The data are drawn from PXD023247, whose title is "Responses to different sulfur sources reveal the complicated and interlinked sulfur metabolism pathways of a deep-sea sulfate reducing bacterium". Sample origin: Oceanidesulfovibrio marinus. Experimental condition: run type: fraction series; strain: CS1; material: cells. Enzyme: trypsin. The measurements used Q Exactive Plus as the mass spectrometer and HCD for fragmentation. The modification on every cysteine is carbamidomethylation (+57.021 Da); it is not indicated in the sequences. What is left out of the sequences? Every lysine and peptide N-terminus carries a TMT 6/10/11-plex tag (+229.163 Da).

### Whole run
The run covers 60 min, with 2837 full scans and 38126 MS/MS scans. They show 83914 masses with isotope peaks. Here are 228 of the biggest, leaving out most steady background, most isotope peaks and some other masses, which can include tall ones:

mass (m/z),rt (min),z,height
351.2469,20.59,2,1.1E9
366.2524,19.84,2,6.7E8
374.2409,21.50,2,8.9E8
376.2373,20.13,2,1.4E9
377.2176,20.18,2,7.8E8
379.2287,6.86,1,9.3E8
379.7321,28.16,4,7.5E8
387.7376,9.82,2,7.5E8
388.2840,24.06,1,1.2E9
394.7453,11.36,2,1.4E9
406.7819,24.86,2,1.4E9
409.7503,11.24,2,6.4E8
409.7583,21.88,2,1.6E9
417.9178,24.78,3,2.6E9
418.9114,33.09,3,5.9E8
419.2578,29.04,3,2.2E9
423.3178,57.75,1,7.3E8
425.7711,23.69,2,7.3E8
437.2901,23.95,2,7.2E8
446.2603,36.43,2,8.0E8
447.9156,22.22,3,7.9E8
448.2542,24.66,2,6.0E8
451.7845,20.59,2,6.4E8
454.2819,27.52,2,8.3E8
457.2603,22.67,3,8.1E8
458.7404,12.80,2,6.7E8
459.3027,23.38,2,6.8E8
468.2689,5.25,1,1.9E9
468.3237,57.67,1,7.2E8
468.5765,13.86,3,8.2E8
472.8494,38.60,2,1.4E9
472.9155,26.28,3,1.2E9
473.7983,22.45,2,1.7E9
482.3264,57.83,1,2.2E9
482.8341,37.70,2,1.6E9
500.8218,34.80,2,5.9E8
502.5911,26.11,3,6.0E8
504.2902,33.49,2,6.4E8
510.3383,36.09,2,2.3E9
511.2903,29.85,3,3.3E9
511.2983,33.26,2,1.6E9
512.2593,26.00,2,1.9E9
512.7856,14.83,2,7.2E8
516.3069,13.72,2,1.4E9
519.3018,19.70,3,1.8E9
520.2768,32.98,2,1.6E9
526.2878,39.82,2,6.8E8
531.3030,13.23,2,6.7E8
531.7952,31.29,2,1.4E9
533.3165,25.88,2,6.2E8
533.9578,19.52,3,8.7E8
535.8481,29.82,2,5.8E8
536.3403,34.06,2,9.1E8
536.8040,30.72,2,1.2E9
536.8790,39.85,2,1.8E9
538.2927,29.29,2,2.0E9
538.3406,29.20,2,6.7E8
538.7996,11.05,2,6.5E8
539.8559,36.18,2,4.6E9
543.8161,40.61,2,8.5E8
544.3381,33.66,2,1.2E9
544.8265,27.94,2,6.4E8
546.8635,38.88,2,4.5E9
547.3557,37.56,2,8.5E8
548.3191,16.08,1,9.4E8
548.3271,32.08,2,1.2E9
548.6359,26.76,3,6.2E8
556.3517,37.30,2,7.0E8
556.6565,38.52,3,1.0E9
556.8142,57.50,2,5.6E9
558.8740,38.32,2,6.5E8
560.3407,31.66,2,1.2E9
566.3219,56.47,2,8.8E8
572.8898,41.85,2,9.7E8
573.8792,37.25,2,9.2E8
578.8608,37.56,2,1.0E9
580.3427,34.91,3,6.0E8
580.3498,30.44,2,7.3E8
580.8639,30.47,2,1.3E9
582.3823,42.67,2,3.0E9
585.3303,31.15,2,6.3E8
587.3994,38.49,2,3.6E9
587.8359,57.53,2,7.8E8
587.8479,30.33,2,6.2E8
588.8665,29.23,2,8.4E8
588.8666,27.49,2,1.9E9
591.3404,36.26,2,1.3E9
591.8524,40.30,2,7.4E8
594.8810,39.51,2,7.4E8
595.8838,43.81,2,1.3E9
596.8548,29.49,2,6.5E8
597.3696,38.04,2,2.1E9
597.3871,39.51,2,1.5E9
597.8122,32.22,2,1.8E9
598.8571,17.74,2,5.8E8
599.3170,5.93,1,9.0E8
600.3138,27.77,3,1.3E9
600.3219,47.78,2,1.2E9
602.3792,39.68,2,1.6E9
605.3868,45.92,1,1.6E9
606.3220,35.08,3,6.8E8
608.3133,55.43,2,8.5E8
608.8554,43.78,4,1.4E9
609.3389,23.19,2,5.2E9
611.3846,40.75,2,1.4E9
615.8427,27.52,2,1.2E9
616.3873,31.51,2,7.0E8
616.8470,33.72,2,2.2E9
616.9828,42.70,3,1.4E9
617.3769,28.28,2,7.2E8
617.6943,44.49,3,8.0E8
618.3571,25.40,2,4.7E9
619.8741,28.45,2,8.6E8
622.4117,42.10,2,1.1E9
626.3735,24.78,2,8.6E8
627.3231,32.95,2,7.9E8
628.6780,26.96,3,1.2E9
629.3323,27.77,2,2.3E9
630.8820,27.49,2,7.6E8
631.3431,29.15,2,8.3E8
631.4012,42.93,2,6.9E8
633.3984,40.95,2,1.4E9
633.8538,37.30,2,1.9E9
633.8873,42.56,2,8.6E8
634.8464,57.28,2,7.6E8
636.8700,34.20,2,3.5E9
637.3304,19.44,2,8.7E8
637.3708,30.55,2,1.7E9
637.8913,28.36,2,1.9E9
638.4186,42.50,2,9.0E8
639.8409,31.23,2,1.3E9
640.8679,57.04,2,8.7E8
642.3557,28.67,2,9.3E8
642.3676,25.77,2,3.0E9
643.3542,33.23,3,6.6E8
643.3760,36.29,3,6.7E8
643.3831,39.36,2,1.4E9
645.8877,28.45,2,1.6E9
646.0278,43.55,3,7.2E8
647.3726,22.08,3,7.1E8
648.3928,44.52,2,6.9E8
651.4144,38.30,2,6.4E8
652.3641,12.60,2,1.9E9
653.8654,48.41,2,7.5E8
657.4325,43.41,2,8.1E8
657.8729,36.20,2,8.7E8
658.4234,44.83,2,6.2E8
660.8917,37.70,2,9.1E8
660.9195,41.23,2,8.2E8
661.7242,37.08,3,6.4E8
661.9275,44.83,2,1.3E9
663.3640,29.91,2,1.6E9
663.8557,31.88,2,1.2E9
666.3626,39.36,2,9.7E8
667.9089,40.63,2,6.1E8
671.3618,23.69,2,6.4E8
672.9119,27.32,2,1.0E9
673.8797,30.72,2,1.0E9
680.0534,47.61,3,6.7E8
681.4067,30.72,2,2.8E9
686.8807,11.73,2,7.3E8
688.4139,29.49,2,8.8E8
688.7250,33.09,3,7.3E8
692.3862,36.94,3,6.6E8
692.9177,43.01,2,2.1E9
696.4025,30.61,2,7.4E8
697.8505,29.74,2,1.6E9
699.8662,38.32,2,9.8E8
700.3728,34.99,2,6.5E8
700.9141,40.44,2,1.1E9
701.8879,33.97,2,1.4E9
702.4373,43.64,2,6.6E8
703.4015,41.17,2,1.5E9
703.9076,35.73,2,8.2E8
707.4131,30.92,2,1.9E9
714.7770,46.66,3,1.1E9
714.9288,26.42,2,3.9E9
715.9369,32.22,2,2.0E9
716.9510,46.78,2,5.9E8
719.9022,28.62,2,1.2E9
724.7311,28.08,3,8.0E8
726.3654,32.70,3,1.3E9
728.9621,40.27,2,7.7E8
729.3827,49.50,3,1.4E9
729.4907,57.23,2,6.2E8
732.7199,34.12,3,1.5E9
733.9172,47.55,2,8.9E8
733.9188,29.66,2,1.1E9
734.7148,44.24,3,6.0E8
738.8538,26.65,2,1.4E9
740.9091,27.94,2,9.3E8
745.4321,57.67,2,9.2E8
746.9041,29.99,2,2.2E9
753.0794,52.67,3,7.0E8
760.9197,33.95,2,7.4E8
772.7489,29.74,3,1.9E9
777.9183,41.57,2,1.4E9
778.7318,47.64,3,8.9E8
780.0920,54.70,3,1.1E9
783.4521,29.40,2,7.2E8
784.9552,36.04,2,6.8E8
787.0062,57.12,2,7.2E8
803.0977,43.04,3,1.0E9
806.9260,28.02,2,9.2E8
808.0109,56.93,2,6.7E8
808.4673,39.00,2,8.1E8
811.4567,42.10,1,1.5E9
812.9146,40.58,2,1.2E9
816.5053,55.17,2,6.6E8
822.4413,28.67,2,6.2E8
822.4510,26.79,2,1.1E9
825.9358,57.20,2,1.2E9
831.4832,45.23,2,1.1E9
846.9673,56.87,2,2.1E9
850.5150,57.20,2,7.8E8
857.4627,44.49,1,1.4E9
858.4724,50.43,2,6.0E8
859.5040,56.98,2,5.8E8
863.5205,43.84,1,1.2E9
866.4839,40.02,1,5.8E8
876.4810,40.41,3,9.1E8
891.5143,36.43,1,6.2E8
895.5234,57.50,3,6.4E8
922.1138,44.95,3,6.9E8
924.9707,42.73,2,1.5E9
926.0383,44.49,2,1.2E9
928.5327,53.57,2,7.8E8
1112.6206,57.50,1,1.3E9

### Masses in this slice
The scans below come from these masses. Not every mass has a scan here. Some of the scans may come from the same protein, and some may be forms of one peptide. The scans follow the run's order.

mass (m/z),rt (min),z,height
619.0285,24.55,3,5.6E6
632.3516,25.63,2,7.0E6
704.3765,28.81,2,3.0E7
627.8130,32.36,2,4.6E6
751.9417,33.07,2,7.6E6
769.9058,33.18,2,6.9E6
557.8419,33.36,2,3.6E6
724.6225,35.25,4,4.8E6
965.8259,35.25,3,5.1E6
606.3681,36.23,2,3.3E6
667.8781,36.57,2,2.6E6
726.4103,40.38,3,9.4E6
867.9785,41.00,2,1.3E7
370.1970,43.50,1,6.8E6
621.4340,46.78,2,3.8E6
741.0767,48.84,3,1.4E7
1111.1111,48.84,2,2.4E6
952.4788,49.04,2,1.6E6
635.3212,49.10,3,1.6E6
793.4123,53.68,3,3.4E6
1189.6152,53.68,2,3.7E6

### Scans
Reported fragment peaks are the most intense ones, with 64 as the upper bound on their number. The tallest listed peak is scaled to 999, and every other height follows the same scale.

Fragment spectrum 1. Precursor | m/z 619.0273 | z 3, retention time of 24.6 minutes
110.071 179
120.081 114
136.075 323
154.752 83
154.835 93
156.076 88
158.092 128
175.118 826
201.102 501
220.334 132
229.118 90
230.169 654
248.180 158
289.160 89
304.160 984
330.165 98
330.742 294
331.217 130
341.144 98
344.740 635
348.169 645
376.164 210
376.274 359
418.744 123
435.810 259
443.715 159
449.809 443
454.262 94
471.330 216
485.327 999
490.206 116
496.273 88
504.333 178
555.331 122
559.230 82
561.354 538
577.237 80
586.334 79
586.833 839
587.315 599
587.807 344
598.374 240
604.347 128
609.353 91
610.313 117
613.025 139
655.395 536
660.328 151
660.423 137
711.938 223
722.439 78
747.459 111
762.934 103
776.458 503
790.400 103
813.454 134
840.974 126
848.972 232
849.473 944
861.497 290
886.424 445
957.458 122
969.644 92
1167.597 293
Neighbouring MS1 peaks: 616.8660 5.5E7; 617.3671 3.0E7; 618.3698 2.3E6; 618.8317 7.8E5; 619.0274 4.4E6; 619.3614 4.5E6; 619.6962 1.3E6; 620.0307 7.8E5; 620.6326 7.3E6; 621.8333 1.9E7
ID: TKPLAPENIEER (high, 99%)
Protein: Multifunctional fusion protein (msrB, A0ABX6NI73)
Identified fragments:
| m/z | ion |
|---|---|
| 158.092 | y1-NH3 |
| 175.118 | y1 |
| 230.169 | tag ion |
| 304.160 | y2 |
| 331.217 | b1 |
| 341.144 | PEN internal |
| 344.740 | b2 2+ |
| 443.715 | y7 2+ |
| 449.809 | b4 2+ |
| 485.327 | b5 2+ |
| 598.374 | b7 2+ |
| 613.025 | precursor-H2O 3+ |
| 655.395 | b8 2+ |
| 660.328 | y5 |
| 711.938 | b9 2+ |
| 762.934 | y11 2+ |
| 776.458 | b10 2+ |
| 840.974 | b11 2+ |
| 886.424 | y7 |
| 957.458 | y8 |
| 969.644 | b5 |
| 1167.597 | y10 |

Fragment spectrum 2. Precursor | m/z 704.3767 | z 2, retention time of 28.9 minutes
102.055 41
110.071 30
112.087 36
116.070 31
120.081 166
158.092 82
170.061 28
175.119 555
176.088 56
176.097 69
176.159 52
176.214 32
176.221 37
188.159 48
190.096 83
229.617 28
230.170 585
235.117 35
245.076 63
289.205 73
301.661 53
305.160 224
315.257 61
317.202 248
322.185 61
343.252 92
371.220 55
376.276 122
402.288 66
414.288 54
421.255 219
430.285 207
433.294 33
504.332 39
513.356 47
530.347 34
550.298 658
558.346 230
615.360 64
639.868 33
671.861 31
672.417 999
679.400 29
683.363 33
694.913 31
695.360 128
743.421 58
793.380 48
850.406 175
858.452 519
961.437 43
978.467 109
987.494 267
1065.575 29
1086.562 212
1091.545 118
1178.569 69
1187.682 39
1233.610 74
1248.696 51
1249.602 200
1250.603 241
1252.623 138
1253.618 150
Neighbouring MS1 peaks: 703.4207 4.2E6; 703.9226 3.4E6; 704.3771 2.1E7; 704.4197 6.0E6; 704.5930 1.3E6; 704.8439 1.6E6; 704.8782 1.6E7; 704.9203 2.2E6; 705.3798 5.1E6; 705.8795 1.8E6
ID: SLQGGADEVFR (high, 99%)
Protein: histidine kinase (E8L03_08725, A0ABX6NG36)
Identified fragments:
| m/z | ion |
|---|---|
| 102.055 | imm(E) |
| 112.087 | imm(R-NH3) |
| 120.081 | imm(F) |
| 158.092 | y1-NH3 |
| 175.119 | y1 |
| 230.170 | tag ion |
| 245.076 | DE internal |
| 289.205 | a1 |
| 305.160 | y2-NH3 |
| 317.202 | b1 |
| 322.185 | y2 |
| 402.288 | a2 |
| 421.255 | y3 |
| 430.285 | b2 |
| 530.347 | a3 |
| 550.298 | y4 |
| 558.346 | b3 |
| 615.360 | b4 |
| 695.360 | precursor-H2O 2+ |
| 743.421 | b6 |
| 793.380 | y7 |
| 850.406 | y8 |
| 858.452 | b7 |
| 961.437 | y9-NH3 |
| 978.467 | y9 |
| 987.494 | b8 |
| 1086.562 | b9 |
| 1091.545 | y10 |

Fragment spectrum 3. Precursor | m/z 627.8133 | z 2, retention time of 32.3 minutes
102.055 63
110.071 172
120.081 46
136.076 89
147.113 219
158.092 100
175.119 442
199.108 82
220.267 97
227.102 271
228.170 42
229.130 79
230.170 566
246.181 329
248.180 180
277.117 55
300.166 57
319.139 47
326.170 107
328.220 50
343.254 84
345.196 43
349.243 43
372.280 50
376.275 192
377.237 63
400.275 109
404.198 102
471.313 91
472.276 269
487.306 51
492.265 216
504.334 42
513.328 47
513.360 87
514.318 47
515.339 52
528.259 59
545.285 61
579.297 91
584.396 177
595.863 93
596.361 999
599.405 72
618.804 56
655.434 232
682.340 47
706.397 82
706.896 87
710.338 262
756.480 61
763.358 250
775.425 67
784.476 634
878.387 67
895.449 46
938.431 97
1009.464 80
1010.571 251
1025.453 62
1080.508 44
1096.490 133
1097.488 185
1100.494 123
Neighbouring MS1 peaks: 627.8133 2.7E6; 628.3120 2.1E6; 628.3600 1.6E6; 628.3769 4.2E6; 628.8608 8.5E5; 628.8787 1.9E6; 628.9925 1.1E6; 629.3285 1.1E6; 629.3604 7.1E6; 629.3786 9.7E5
ID: FDSMPMAAR (high, 99%)
Protein: histidine kinase (E8L03_08725, A0ABX6NG36)
Identified fragments:
| m/z | ion |
|---|---|
| 120.081 | imm(F) |
| 158.092 | y1-NH3 |
| 175.119 | y1 |
| 229.130 | y2-NH3 |
| 230.170 | tag ion |
| 300.166 | y3-NH3 |
| 349.243 | a1 |
| 377.237 | b1 |
| 492.265 | b2 |
| 528.259 | y5-NH3 |
| 545.285 | y5 |
| 579.297 | b3 |
| 618.804 | precursor-H2O 2+ |
| 682.340 | a4 |
| 710.338 | b4 |
| 763.358 | y7 |
| 878.387 | y8 |
| 938.431 | b6 |
| 1009.464 | b7 |
| 1080.508 | b8 |

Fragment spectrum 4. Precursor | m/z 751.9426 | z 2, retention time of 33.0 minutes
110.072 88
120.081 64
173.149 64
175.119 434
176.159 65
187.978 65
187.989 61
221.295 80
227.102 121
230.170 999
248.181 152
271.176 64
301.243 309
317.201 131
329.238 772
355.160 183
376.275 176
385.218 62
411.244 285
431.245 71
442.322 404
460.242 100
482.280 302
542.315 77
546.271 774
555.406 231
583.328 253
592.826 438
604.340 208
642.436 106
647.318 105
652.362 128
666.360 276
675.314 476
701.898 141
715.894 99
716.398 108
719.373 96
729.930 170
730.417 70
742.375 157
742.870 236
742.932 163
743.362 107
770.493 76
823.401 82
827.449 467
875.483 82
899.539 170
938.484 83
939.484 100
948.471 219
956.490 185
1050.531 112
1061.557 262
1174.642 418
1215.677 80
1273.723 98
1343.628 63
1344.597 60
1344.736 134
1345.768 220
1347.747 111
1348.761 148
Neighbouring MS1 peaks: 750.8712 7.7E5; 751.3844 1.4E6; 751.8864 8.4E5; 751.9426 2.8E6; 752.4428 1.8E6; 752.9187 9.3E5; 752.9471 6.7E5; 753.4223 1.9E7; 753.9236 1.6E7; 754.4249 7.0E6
ID: VILSQETTNLR (high, 99%)
Protein: histidine kinase (E8L03_08725, A0ABX6NG36)
Identified fragments:
| m/z | ion |
|---|---|
| 175.119 | y1 |
| 230.170 | tag ion |
| 271.176 | y2-NH3 |
| 301.243 | a1 |
| 329.238 | b1 |
| 385.218 | y3-NH3 |
| 442.322 | b2 |
| 555.406 | b3 |
| 604.340 | y5 |
| 642.436 | b4 |
| 742.932 | precursor-H2O 2+ |
| 770.493 | b5 |
| 899.539 | b6 |
| 948.471 | y8 |
| 1061.557 | y9 |
| 1174.642 | y10 |
| 1215.677 | b9 |

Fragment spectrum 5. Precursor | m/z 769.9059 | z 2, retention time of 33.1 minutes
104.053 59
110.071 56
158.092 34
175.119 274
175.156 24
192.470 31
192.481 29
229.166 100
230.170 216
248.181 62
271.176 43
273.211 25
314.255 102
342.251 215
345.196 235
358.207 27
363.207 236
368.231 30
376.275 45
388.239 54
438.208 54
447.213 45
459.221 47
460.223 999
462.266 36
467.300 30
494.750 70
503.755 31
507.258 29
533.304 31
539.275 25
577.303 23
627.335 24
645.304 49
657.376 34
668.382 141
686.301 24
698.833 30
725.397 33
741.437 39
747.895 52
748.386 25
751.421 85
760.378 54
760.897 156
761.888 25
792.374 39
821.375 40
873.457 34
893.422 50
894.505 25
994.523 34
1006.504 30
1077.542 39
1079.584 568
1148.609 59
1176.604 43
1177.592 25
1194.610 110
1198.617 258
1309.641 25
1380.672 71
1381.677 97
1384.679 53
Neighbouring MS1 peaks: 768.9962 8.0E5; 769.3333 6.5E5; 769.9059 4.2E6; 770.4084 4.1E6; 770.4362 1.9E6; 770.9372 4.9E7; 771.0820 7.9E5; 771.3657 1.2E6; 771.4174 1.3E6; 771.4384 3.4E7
ID: DN(deam)GQFTIASSIR (high, 99%)
Protein: histidine kinase (E8L03_08725, A0ABX6NG36)
Identified fragments:
| m/z | ion |
|---|---|
| 158.092 | y1-NH3 |
| 175.119 | y1 |
| 230.170 | tag ion |
| 271.176 | y2-NH3 |
| 345.196 | b1 |
| 358.207 | y3-NH3 |
| 460.223 | b2 |
| 462.266 | y4 |
| 533.304 | y5 |
| 645.304 | b4 |
| 760.897 | precursor-H2O 2+ |
| 792.374 | b5 |
| 893.422 | b6 |
| 894.505 | y8 |
| 1006.504 | b7 |
| 1077.542 | b8 |
| 1079.584 | y10 |
| 1176.604 | y11-H2O |
| 1177.592 | y11-NH3 |
| 1194.610 | y11 |

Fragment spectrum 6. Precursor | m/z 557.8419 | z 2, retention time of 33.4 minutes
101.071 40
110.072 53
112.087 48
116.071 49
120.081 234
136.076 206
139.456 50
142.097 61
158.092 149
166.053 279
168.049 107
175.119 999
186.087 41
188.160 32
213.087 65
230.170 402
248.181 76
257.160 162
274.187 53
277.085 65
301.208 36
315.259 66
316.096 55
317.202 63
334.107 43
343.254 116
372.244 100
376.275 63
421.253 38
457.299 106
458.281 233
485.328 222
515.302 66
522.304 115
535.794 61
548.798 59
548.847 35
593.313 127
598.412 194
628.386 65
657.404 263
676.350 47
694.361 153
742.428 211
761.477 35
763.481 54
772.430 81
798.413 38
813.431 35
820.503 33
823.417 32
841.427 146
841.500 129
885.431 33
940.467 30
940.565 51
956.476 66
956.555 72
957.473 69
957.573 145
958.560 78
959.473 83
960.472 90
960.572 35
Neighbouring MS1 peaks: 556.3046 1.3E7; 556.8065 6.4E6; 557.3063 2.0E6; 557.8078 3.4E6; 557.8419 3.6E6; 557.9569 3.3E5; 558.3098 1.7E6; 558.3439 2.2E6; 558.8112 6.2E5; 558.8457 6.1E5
ID: LDGINVVR (high, 99%)
Protein: Phosphotransacetylase family protein (DQK91_02045, A0A6P1ZLQ5)
Identified fragments:
| m/z | ion |
|---|---|
| 112.087 | imm(R-NH3) |
| 158.092 | y1-NH3 |
| 175.119 | y1 |
| 230.170 | tag ion |
| 257.160 | y2-NH3 |
| 274.187 | y2 |
| 315.259 | a1 |
| 343.254 | b1 |
| 458.281 | b2 |
| 515.302 | b3 |
| 628.386 | b4 |
| 657.404 | y6 |
| 742.428 | b5 |
| 772.430 | y7 |
| 841.500 | b6 |
| 940.565 | b7 |
Likely co-fragmented peptide: SFETFVR, charge 2, m/z 557.81; its peaks: y3 421.253, y4 522.304, b3 593.313, b4 694.361, y6 798.413, b5 841.427

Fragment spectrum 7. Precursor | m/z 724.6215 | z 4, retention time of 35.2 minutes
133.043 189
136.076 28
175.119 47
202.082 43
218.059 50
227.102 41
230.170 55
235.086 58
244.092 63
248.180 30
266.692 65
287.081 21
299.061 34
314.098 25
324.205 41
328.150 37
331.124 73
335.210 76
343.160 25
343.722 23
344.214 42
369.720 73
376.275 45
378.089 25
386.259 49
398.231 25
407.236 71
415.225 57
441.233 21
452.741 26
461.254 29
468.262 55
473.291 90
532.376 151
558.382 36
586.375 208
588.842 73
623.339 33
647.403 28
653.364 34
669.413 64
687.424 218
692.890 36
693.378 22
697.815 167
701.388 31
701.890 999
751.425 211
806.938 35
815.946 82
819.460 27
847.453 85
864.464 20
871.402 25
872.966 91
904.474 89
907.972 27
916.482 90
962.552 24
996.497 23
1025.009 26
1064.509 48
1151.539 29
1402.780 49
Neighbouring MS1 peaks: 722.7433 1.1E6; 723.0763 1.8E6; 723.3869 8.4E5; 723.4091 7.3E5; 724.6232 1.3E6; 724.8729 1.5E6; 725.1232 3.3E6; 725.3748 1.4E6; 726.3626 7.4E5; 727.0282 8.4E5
ID: GVSLTCGCSNEVPETIVTDDKR (high, 99%)
Protein: histidine kinase (E8L03_08725, A0ABX6NG36)
Identified fragments:
| m/z | ion |
|---|---|
| 133.043 | imm(C(cam)) |
| 175.119 | y1 |
| 202.082 | SN internal |
| 218.059 | CG internal |
| 227.102 | PE internal |
| 230.170 | tag ion |
| 244.092 | NE internal |
| 266.692 | y2 2+ |
| 324.205 | y3 2+ |
| 328.150 | PET internal |
| 331.124 | SNE internal |
| 343.160 | NEV internal |
| 378.089 | CGC internal |
| 386.259 | b2 |
| 441.233 | PETI internal |
| 468.262 | y10 3+ |
| 473.291 | b3 |
| 532.376 | y2 |
| 558.382 | a4 |
| 586.375 | b4 |
| 588.842 | y8 2+ |
| 647.403 | y3 |
| 653.364 | y9 2+ |
| 669.413 | b5-H2O |
| 687.424 | b5 |
| 692.890 | y10-H2O 2+ |
| 693.378 | y10-NH3 2+ |
| 701.890 | y10 2+ |
| 751.425 | y11 2+ |
| 806.938 | y12-H2O 2+ |
| 815.946 | y12 2+ |
| 819.460 | a6 |
| 847.453 | b6 |
| 872.966 | y13 2+ |
| 904.474 | b7 |
| 907.972 | y14-NH3 2+ |
| 916.482 | y14 2+ |
| 962.552 | y6 |
| 996.497 | y15 2+ |
| 1025.009 | y16 2+ |
| 1064.509 | b8 |
| 1151.539 | b9 |
| 1402.780 | y10 |

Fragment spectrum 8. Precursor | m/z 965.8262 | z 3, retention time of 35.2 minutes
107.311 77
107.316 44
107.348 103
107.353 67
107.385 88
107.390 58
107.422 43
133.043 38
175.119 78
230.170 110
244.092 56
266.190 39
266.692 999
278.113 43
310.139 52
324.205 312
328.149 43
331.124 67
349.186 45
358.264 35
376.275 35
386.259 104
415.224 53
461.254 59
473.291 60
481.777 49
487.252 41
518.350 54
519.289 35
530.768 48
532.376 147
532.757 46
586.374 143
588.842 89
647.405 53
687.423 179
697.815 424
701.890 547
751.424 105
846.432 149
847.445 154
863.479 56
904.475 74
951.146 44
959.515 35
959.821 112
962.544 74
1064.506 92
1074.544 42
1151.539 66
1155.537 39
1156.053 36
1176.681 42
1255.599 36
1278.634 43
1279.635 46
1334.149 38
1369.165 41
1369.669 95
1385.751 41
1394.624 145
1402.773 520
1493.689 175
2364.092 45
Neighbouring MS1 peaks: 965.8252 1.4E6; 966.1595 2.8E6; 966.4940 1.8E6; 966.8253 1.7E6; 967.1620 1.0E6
Same neutral mass as scan 7, at another charge and at about the same time. Shared peaks include scan 7's y2 2+, y3, y3 2+, y6, y8 2+, y10, y10 2+ and y11 2+.
ID: GVSLTCGCSNEVPETIVTDDKR (high, 99%)
Protein: histidine kinase (E8L03_08725, A0ABX6NG36)
Identified fragments:
| m/z | ion |
|---|---|
| 133.043 | imm(C(cam)) |
| 175.119 | y1 |
| 230.170 | tag ion |
| 244.092 | NE internal |
| 266.692 | y2 2+ |
| 310.139 | PET-H2O internal |
| 324.205 | y3 2+ |
| 328.149 | PET internal |
| 331.124 | SNE internal |
| 358.264 | a2 |
| 386.259 | b2 |
| 473.291 | b3 |
| 481.777 | y6 2+ |
| 532.376 | y2 |
| 586.374 | b4 |
| 588.842 | y8 2+ |
| 647.405 | y3 |
| 687.423 | b5 |
| 701.890 | y10 2+ |
| 751.424 | y11 2+ |
| 847.445 | b6 |
| 863.479 | y5 |
| 904.475 | b7 |
| 959.821 | precursor-H2O 3+ |
| 962.544 | y6 |
| 1064.506 | b8 |
| 1151.539 | b9 |
| 1155.537 | y18 2+ |
| 1176.681 | y8 |
| 1255.599 | y20 2+ |
| 1385.751 | y10-NH3 |
| 1394.624 | b11 |
| 1402.773 | y10 |
| 1493.689 | b12 |
| 2364.092 | b20 |

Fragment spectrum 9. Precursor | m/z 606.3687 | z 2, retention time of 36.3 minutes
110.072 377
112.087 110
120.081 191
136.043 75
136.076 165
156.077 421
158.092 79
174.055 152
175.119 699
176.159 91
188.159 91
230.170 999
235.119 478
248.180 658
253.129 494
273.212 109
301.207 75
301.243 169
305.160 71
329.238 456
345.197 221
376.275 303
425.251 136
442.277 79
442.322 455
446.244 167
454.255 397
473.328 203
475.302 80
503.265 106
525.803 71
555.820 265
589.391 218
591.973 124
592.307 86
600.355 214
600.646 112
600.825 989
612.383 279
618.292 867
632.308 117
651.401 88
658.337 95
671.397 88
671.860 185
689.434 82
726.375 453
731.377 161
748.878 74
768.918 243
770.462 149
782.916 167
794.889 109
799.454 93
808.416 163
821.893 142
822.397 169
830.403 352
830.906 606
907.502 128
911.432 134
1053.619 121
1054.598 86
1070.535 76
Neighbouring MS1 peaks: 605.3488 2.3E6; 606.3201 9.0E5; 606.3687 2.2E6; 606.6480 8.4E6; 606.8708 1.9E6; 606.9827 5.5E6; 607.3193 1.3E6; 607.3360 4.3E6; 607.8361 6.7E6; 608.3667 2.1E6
ID: AALDAVPGLR (medium, 70%)
Protein: (Fe-S)-binding protein (DQK91_07980, A0A6P1ZHK8), if the peptide is right
Identified fragments:
| m/z | ion |
|---|---|
| 112.087 | imm(R-NH3) |
| 158.092 | y1-NH3 |
| 175.119 | y1 |
| 230.170 | tag ion |
| 273.212 | a1 |
| 301.207 | b1 |
| 425.251 | y4-NH3 |
| 442.277 | y4 |
| 600.355 | b4 |
| 612.383 | y6 |
| 671.397 | b5 |
| 770.462 | b6 |

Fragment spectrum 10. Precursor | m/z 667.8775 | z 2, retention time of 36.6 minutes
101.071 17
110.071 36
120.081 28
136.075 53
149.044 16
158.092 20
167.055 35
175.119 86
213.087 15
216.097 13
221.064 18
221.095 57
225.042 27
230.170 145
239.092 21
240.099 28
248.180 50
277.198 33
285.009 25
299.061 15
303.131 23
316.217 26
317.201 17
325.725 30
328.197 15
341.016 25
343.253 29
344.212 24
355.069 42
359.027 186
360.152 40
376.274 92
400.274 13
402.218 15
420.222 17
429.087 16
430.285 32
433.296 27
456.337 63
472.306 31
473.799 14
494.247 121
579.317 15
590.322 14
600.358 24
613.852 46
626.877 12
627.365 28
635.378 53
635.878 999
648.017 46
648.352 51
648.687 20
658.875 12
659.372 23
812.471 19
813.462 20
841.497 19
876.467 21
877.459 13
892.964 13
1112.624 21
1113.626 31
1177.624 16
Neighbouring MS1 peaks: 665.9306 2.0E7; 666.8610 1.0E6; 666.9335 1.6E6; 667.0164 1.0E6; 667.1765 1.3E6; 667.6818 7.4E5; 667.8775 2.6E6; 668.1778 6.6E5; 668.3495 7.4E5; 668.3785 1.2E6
ID: NM(ox)VVMGIGLR (medium, 80%); or NMVVM(ox)GIGLR (very low, 10%)
Too few site-determining ions to place the modification firmly.
Protein: Phosphotransacetylase family protein (DQK91_02045, A0A6P1ZLQ5)
Identified fragments, taking the likeliest candidate:
| m/z | ion |
|---|---|
| 158.092 | y1-NH3 |
| 175.119 | y1 |
| 230.170 | tag ion |
| 316.217 | a1 |
| 328.197 | y3-NH3 |
| 344.212 | b1 |
| 590.322 | b3 |
| 635.878 | precursor-CH4SO 2+ |
| 658.875 | precursor-H2O 2+ |
| 659.372 | precursor-NH3 2+ |
| 877.459 | b6 |

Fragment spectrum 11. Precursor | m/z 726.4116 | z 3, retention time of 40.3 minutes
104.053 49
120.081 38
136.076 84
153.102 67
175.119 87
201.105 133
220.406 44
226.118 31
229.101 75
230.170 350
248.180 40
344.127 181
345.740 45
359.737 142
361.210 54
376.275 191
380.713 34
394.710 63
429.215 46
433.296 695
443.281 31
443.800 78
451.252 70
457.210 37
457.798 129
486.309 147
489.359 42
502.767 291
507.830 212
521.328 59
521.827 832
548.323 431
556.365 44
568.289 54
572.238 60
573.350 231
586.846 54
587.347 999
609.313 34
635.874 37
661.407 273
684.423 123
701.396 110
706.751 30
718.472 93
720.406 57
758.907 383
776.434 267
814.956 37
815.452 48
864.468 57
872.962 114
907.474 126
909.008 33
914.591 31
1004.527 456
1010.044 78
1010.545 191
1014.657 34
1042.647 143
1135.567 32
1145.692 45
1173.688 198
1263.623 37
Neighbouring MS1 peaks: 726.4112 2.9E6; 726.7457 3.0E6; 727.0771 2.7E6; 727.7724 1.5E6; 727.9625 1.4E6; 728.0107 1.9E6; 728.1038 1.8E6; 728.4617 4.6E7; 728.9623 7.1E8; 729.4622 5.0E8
ID: MKPVGAMPMDIDGK (high, 99%)
Protein: Phosphotransacetylase family protein (DQK91_02045, A0A6P1ZLQ5)
Identified fragments:
| m/z | ion |
|---|---|
| 104.053 | imm(M) |
| 201.105 | MP-CO internal |
| 229.101 | MP internal |
| 230.170 | tag ion |
| 344.127 | PMD internal |
| 359.737 | b2 2+ |
| 361.210 | b1 |
| 376.275 | y1 |
| 433.296 | y2 |
| 457.210 | PMDI internal |
| 457.798 | b4 2+ |
| 486.309 | b5 2+ |
| 502.767 | y7 2+ |
| 521.827 | b6 2+ |
| 548.323 | y3 |
| 568.289 | y8 2+ |
| 572.238 | PMDID internal |
| 587.347 | b7 2+ |
| 635.874 | b8 2+ |
| 661.407 | y4 |
| 701.396 | b9 2+ |
| 718.472 | b2 |
| 720.406 | precursor-H2O 3+ |
| 758.907 | b10 2+ |
| 776.434 | y5 |
| 815.452 | b11 2+ |
| 872.962 | b12 2+ |
| 907.474 | y6 |
| 909.008 | y13 2+ |
| 914.591 | b4 |
| 1004.527 | y7 |
| 1014.657 | a6 |
| 1042.647 | b6 |
| 1135.567 | y8 |
| 1145.692 | a7 |
| 1173.688 | b7 |
| 1263.623 | y10 |

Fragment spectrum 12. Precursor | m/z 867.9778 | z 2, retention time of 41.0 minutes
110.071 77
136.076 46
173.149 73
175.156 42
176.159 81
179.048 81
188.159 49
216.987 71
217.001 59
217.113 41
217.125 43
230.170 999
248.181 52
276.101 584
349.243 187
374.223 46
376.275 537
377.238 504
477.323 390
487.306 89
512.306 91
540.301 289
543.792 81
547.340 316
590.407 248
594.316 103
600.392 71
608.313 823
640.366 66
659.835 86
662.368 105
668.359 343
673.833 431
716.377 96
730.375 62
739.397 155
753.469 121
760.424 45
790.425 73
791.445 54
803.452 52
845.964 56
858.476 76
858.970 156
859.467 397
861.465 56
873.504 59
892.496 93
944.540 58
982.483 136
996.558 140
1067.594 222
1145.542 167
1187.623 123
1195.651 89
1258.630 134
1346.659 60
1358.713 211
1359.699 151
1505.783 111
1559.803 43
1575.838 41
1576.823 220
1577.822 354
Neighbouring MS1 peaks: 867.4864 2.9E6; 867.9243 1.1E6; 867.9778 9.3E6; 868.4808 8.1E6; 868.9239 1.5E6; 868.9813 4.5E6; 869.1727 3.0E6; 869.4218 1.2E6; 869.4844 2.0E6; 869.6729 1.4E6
ID: FYQAENYLTK (high, 99%)
Protein: histidine kinase (E8L03_08725, A0ABX6NG36)
Identified fragments:
| m/z | ion |
|---|---|
| 136.076 | imm(Y) |
| 230.170 | tag ion |
| 349.243 | a1 |
| 376.275 | y1 |
| 377.238 | b1 |
| 477.323 | y2 |
| 512.306 | a2 |
| 540.301 | b2 |
| 590.407 | y3 |
| 640.366 | a3 |
| 668.359 | b3 |
| 739.397 | b4 |
| 753.469 | y4 |
| 858.970 | precursor-H2O 2+ |
| 859.467 | precursor-NH3 2+ |
| 982.483 | b6 |
| 996.558 | y6 |
| 1067.594 | y7 |
| 1145.542 | b7 |
| 1195.651 | y8 |
| 1258.630 | b8 |
| 1358.713 | y9 |

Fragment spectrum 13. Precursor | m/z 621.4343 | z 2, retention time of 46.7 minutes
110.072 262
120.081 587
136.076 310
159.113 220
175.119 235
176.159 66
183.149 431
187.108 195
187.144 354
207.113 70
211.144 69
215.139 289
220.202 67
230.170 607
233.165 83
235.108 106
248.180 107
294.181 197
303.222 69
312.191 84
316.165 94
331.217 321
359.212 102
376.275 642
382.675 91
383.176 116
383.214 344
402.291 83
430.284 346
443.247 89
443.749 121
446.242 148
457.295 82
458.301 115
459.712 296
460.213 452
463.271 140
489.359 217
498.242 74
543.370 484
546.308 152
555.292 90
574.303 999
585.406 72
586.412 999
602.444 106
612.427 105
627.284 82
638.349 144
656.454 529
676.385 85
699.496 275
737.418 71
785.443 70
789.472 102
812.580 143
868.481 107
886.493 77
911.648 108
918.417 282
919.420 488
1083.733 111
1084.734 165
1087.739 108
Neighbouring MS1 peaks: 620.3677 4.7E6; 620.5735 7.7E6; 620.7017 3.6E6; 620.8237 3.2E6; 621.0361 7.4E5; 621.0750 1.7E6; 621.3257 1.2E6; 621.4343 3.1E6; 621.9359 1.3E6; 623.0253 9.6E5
ID: TVILPIK (high, 99%)
Protein: histidine kinase (E8L03_08725, A0ABX6NG36)
Identified fragments:
| m/z | ion |
|---|---|
| 230.170 | tag ion |
| 303.222 | a1 |
| 331.217 | b1 |
| 376.275 | y1 |
| 402.291 | a2 |
| 430.284 | b2 |
| 489.359 | y2 |
| 543.370 | b3 |
| 586.412 | y3 |
| 612.427 | precursor-H2O 2+ |
| 656.454 | b4 |
| 699.496 | y4 |
| 812.580 | y5 |
| 911.648 | y6 |

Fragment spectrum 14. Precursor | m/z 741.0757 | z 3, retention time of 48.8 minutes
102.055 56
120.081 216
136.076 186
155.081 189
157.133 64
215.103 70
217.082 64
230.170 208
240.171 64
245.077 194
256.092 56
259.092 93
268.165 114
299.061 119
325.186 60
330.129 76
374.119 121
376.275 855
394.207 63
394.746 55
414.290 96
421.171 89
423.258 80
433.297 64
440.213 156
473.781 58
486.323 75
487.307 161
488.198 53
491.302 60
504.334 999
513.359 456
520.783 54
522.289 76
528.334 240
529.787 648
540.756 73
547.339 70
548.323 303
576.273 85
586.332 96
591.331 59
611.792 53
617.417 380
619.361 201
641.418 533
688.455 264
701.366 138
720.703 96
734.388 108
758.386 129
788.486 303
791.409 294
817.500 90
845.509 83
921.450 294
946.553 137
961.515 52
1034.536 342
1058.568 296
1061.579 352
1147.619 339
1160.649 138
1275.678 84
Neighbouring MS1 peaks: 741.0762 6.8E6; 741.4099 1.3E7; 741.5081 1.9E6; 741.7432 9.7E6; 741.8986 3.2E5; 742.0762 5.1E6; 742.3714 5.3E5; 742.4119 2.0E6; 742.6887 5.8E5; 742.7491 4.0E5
ID: GLQIFGTDVDEEAIQK (high, 99%)
Protein: histidine kinase (E8L03_08725, A0ABX6NG36)
Identified fragments:
| m/z | ion |
|---|---|
| 102.055 | imm(E) |
| 120.081 | imm(F) |
| 215.103 | DV internal |
| 217.082 | TD internal |
| 230.170 | tag ion |
| 245.077 | DE internal |
| 259.092 | EE internal |
| 330.129 | DVD internal |
| 374.119 | DEE internal |
| 376.275 | y1 |
| 421.171 | FGTD internal |
| 486.323 | y2-H2O |
| 487.307 | y2-NH3 |
| 504.334 | y2 |
| 528.334 | b3 |
| 617.417 | y3 |
| 641.418 | b4 |
| 688.455 | y4 |
| 788.486 | b5 |
| 817.500 | y5 |
| 845.509 | b6 |
| 946.553 | b7 |
| 1061.579 | b8 |
| 1160.649 | b9 |
| 1275.678 | b10 |

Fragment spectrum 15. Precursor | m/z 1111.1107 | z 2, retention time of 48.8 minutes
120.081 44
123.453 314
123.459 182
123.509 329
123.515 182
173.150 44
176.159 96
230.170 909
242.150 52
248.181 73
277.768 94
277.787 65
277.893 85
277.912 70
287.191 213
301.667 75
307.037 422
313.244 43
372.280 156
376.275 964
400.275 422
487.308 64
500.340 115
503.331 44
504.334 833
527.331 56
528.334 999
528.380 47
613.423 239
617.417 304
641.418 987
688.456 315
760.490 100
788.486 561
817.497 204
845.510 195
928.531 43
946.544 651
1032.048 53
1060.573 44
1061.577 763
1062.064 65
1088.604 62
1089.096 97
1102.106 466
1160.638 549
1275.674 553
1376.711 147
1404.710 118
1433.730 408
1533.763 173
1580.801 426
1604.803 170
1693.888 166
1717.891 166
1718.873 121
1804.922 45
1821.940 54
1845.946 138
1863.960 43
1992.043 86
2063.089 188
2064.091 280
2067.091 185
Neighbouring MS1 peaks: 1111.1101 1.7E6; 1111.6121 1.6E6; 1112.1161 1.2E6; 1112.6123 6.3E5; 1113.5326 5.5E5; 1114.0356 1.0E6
Same neutral mass as scan 14, in a different charge state and at about the same time. Recurring here: that scan's b6, b8, b10, y1, y2, y3, y4 and y5.
ID: GLQIFGTDVDEEAIQK (high, 99%)
Protein: histidine kinase (E8L03_08725, A0ABX6NG36)
Identified fragments:
| m/z | ion |
|---|---|
| 120.081 | imm(F) |
| 230.170 | tag ion |
| 242.150 | LQ internal |
| 287.191 | b1 |
| 372.280 | a2 |
| 376.275 | y1 |
| 400.275 | b2 |
| 487.308 | y2-NH3 |
| 500.340 | a3 |
| 504.334 | y2 |
| 528.334 | b3 |
| 613.423 | a4 |
| 617.417 | y3 |
| 641.418 | b4 |
| 688.456 | y4 |
| 760.490 | a5 |
| 788.486 | b5 |
| 817.497 | y5 |
| 845.510 | b6 |
| 1061.577 | b8 |
| 1102.106 | precursor-H2O 2+ |
| 1275.674 | b10 |
| 1376.711 | y10 |
| 1404.710 | b11 |
| 1433.730 | y11 |
| 1533.763 | b12 |
| 1580.801 | y12 |
| 1604.803 | b13 |
| 1693.888 | y13 |
| 1717.891 | b14 |
| 1804.922 | y14-NH3 |
| 1821.940 | y14 |
| 1845.946 | b15 |

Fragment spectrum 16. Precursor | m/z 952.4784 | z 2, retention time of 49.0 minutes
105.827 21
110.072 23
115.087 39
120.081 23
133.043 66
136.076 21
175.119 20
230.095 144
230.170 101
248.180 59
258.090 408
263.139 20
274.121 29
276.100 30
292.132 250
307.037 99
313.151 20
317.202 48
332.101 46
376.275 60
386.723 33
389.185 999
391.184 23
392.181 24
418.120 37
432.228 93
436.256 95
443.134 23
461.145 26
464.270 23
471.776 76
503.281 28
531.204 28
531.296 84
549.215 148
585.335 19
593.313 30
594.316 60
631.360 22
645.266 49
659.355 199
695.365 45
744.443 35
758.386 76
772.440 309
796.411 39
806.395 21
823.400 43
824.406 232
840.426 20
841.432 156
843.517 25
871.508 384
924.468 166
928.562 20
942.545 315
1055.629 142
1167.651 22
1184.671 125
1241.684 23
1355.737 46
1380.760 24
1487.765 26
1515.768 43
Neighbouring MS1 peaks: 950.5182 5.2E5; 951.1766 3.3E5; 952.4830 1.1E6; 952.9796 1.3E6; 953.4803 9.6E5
ID: SDVQLVALEGNCPCL (high, 99%)
Protein: Phosphotransacetylase family protein (DQK91_02045, A0A6P1ZLQ5)
Identified fragments:
| m/z | ion |
|---|---|
| 133.043 | imm(C(cam)) |
| 230.095 | CP-CO internal |
| 230.170 | tag ion |
| 258.090 | CP internal |
| 274.121 | y2-H2O |
| 292.132 | y2 |
| 317.202 | b1 |
| 332.101 | GNC internal |
| 389.185 | y3 |
| 418.120 | CPC internal |
| 432.228 | b2 |
| 461.145 | EGNC internal |
| 531.204 | y4-H2O |
| 531.296 | b3 |
| 549.215 | y4 |
| 631.360 | a4 |
| 659.355 | b4 |
| 744.443 | a5 |
| 772.440 | b5 |
| 843.517 | a6 |
| 871.508 | b6 |
| 942.545 | b7 |
| 1055.629 | b8 |
| 1167.651 | b9-NH3 |
| 1184.671 | b9 |
| 1241.684 | b10 |
| 1355.737 | b11 |
| 1487.765 | a12 |
| 1515.768 | b12 |

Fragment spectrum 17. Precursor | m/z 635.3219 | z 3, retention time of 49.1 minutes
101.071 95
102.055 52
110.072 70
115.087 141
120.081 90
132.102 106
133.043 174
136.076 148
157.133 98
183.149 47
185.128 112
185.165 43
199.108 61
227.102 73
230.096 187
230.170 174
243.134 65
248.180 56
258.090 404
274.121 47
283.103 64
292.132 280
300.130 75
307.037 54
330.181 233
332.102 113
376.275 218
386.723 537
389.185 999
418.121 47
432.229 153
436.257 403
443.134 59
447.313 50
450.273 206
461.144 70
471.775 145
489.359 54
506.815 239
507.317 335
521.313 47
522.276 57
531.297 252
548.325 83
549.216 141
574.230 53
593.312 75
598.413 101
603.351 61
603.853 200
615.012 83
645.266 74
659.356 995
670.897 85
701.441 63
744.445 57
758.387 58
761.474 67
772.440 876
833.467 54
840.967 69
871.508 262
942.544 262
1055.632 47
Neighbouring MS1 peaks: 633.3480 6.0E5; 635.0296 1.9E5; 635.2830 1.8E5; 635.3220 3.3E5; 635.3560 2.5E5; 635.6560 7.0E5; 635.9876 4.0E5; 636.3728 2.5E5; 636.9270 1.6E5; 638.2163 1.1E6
The same neutral mass as scan 16, at another charge and at about the same time. The peaks in common include scan 16's b4, b5, b6, b7, b8, y2, y3 and y4.
ID: SDVQLVALEGNCPCL (high, 99%)
Protein: Phosphotransacetylase family protein (DQK91_02045, A0A6P1ZLQ5)
Identified fragments:
| m/z | ion |
|---|---|
| 101.071 | imm(Q) |
| 102.055 | imm(E) |
| 132.102 | y1 |
| 133.043 | imm(C(cam)) |
| 157.133 | AL-CO internal |
| 185.128 | AL internal |
| 230.096 | CP-CO internal |
| 230.170 | tag ion |
| 243.134 | LE internal |
| 258.090 | CP internal |
| 274.121 | y2-H2O |
| 292.132 | y2 |
| 332.102 | GNC internal |
| 389.185 | y3 |
| 418.121 | CPC internal |
| 432.229 | b2 |
| 461.144 | EGNC internal |
| 531.297 | b3 |
| 549.216 | y4 |
| 659.356 | b4 |
| 744.445 | a5 |
| 772.440 | b5 |
| 871.508 | b6 |
| 942.544 | b7 |
| 1055.632 | b8 |

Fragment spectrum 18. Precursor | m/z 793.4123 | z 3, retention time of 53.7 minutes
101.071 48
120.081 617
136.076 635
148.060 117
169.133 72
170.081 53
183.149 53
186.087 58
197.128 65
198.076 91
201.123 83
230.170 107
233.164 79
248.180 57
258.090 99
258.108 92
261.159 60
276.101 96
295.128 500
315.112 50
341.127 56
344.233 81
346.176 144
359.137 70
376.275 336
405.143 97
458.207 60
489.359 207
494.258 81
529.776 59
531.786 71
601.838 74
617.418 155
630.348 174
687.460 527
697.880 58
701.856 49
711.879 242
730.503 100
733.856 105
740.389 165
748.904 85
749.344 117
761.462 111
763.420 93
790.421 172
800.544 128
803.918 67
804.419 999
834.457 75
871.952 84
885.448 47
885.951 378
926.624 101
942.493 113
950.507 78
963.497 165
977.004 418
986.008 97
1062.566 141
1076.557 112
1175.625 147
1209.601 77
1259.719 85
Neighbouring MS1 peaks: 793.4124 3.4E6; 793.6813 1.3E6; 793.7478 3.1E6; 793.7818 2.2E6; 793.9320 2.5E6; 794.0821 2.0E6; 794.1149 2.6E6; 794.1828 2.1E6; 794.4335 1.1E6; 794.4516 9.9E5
ID: DKLEEEGYGQYLSLFE (high, 99%)
Protein: Multifunctional fusion protein (msrB, A0ABX6NI73)
Identified fragments:
| m/z | ion |
|---|---|
| 101.071 | imm(Q) |
| 120.081 | imm(F) |
| 136.076 | imm(Y) |
| 148.060 | y1 |
| 186.087 | GQ internal |
| 201.123 | LS internal |
| 230.170 | tag ion |
| 233.164 | LF-CO internal |
| 261.159 | LF internal |
| 295.128 | y2 |
| 601.838 | b6 2+ |
| 630.348 | b7 2+ |
| 711.879 | b8 2+ |
| 740.389 | b9 2+ |
| 804.419 | b10 2+ |
| 885.951 | b11 2+ |
| 942.493 | b12 2+ |
| 977.004 | b13-H2O 2+ |
| 986.008 | b13 2+ |
Likely co-fragmented peptide: YVDGVAEVM(ox)QEILPTLK, charge 3, m/z 793.78; its peaks: y1 376.275, y2 489.359, y4 687.460, b5 763.420, y5 800.544, b6 834.457, b7 963.497, b8 1062.566, b9 1209.601

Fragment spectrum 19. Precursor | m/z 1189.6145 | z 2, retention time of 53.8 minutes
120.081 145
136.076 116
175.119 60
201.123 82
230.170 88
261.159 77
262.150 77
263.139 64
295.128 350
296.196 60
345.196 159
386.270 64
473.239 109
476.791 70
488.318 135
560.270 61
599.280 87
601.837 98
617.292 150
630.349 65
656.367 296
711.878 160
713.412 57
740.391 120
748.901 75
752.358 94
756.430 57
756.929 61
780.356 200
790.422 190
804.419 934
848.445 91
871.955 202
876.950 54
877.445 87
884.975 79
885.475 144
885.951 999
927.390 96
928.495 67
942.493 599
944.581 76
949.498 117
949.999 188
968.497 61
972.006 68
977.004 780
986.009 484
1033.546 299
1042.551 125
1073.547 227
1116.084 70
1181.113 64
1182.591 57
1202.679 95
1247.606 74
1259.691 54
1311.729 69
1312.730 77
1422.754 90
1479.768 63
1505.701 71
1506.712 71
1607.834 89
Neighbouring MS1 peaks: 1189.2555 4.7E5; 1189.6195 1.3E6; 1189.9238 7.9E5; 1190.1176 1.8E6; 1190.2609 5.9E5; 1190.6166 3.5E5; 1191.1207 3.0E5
The same neutral mass as scan 18, at another charge and at about the same time. Shared peaks include scan 18's b8 2+, b9 2+, b10 2+, b11 2+, b12 2+, b13 2+ and y2.
ID: DKLEEEGYGQYLSLFE (high, 99%)
Protein: Multifunctional fusion protein (msrB, A0ABX6NI73)
Identified fragments:
| m/z | ion |
|---|---|
| 120.081 | imm(F) |
| 136.076 | imm(Y) |
| 201.123 | LS internal |
| 230.170 | tag ion |
| 261.159 | LF internal |
| 295.128 | y2 |
| 345.196 | b1 |
| 711.878 | b8 2+ |
| 740.391 | b9 2+ |
| 804.419 | b10 2+ |
| 876.950 | b11-H2O 2+ |
| 877.445 | b11-NH3 2+ |
| 885.951 | b11 2+ |
| 942.493 | b12 2+ |
| 944.581 | b4 |
| 977.004 | b13-H2O 2+ |
| 986.009 | b13 2+ |
| 1033.546 | b14-H2O 2+ |
| 1042.551 | b14 2+ |
| 1116.084 | b15 2+ |
| 1259.691 | b7 |
| 1422.754 | b8 |
| 1479.768 | b9 |
| 1607.834 | b10 |
Likely co-fragmented peptide: RPNLLEMLDLSQEEYSTDEPQSSADLLSR, charge 3, m/z 1189.26; its peaks: y1 175.119, y2 262.150, y4 488.318, y8 848.445, b9 1311.729, y14 1505.701

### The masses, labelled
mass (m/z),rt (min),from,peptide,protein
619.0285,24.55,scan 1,TKPLAPENIEER,msrB
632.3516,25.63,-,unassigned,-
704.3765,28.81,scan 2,SLQGGADEVFR,histidine kinase (A0ABX6NG36)
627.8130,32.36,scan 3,FDSMPMAAR,histidine kinase (A0ABX6NG36)
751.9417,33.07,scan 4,VILSQETTNLR,histidine kinase (A0ABX6NG36)
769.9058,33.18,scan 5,DN(deam)GQFTIASSIR,histidine kinase (A0ABX6NG36)
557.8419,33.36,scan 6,LDGINVVR,Phosphotransacetylase family protein (A0A6P1ZLQ5)
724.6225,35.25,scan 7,GVSLTCGCSNEVPETIVTDDKR,histidine kinase (A0ABX6NG36)
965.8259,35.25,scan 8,GVSLTCGCSNEVPETIVTDDKR,histidine kinase (A0ABX6NG36)
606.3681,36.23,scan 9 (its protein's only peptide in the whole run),AALDAVPGLR (uncertain),"(Fe-S)-binding protein (A0A6P1ZHK8), if the peptide is right (rests on one peptide)"
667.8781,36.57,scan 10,NM(ox)VVMGIGLR (site uncertain),Phosphotransacetylase family protein (A0A6P1ZLQ5)
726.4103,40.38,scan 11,MKPVGAMPMDIDGK,Phosphotransacetylase family protein (A0A6P1ZLQ5)
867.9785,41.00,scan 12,FYQAENYLTK,histidine kinase (A0ABX6NG36)
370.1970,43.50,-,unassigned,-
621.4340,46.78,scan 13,TVILPIK,histidine kinase (A0ABX6NG36)
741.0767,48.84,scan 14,GLQIFGTDVDEEAIQK,histidine kinase (A0ABX6NG36)
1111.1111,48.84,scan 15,GLQIFGTDVDEEAIQK,histidine kinase (A0ABX6NG36)
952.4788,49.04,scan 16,SDVQLVALEGNCPCL,Phosphotransacetylase family protein (A0A6P1ZLQ5)
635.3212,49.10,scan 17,SDVQLVALEGNCPCL,Phosphotransacetylase family protein (A0A6P1ZLQ5)
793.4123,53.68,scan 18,DKLEEEGYGQYLSLFE,msrB
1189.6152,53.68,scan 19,DKLEEEGYGQYLSLFE,msrB

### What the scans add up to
- Scans 1, 18 and 19: 2 peptides of Multifunctional fusion protein (msrB, A0ABX6NI73). These scans cover residues 317-328 and 377-392 of its 392 residues.
- Scans 2, 3, 4, 5, 7, 8, 12, 13, 14 and 15: 8 peptides of histidine kinase (E8L03_08725, A0ABX6NG36). These scans cover residues 162-170, 340-355, 381-392, 1037-1047, 1328-1338, 1356-1377, 1435-1444 and 1480-1486 of its 1629 residues.
- Scans 6, 10, 11, 16 and 17: 4 peptides of Phosphotransacetylase family protein (DQK91_02045, A0A6P1ZLQ5). These scans cover residues 17-26, 37-50, 127-134 and 266-280 of its 354 residues.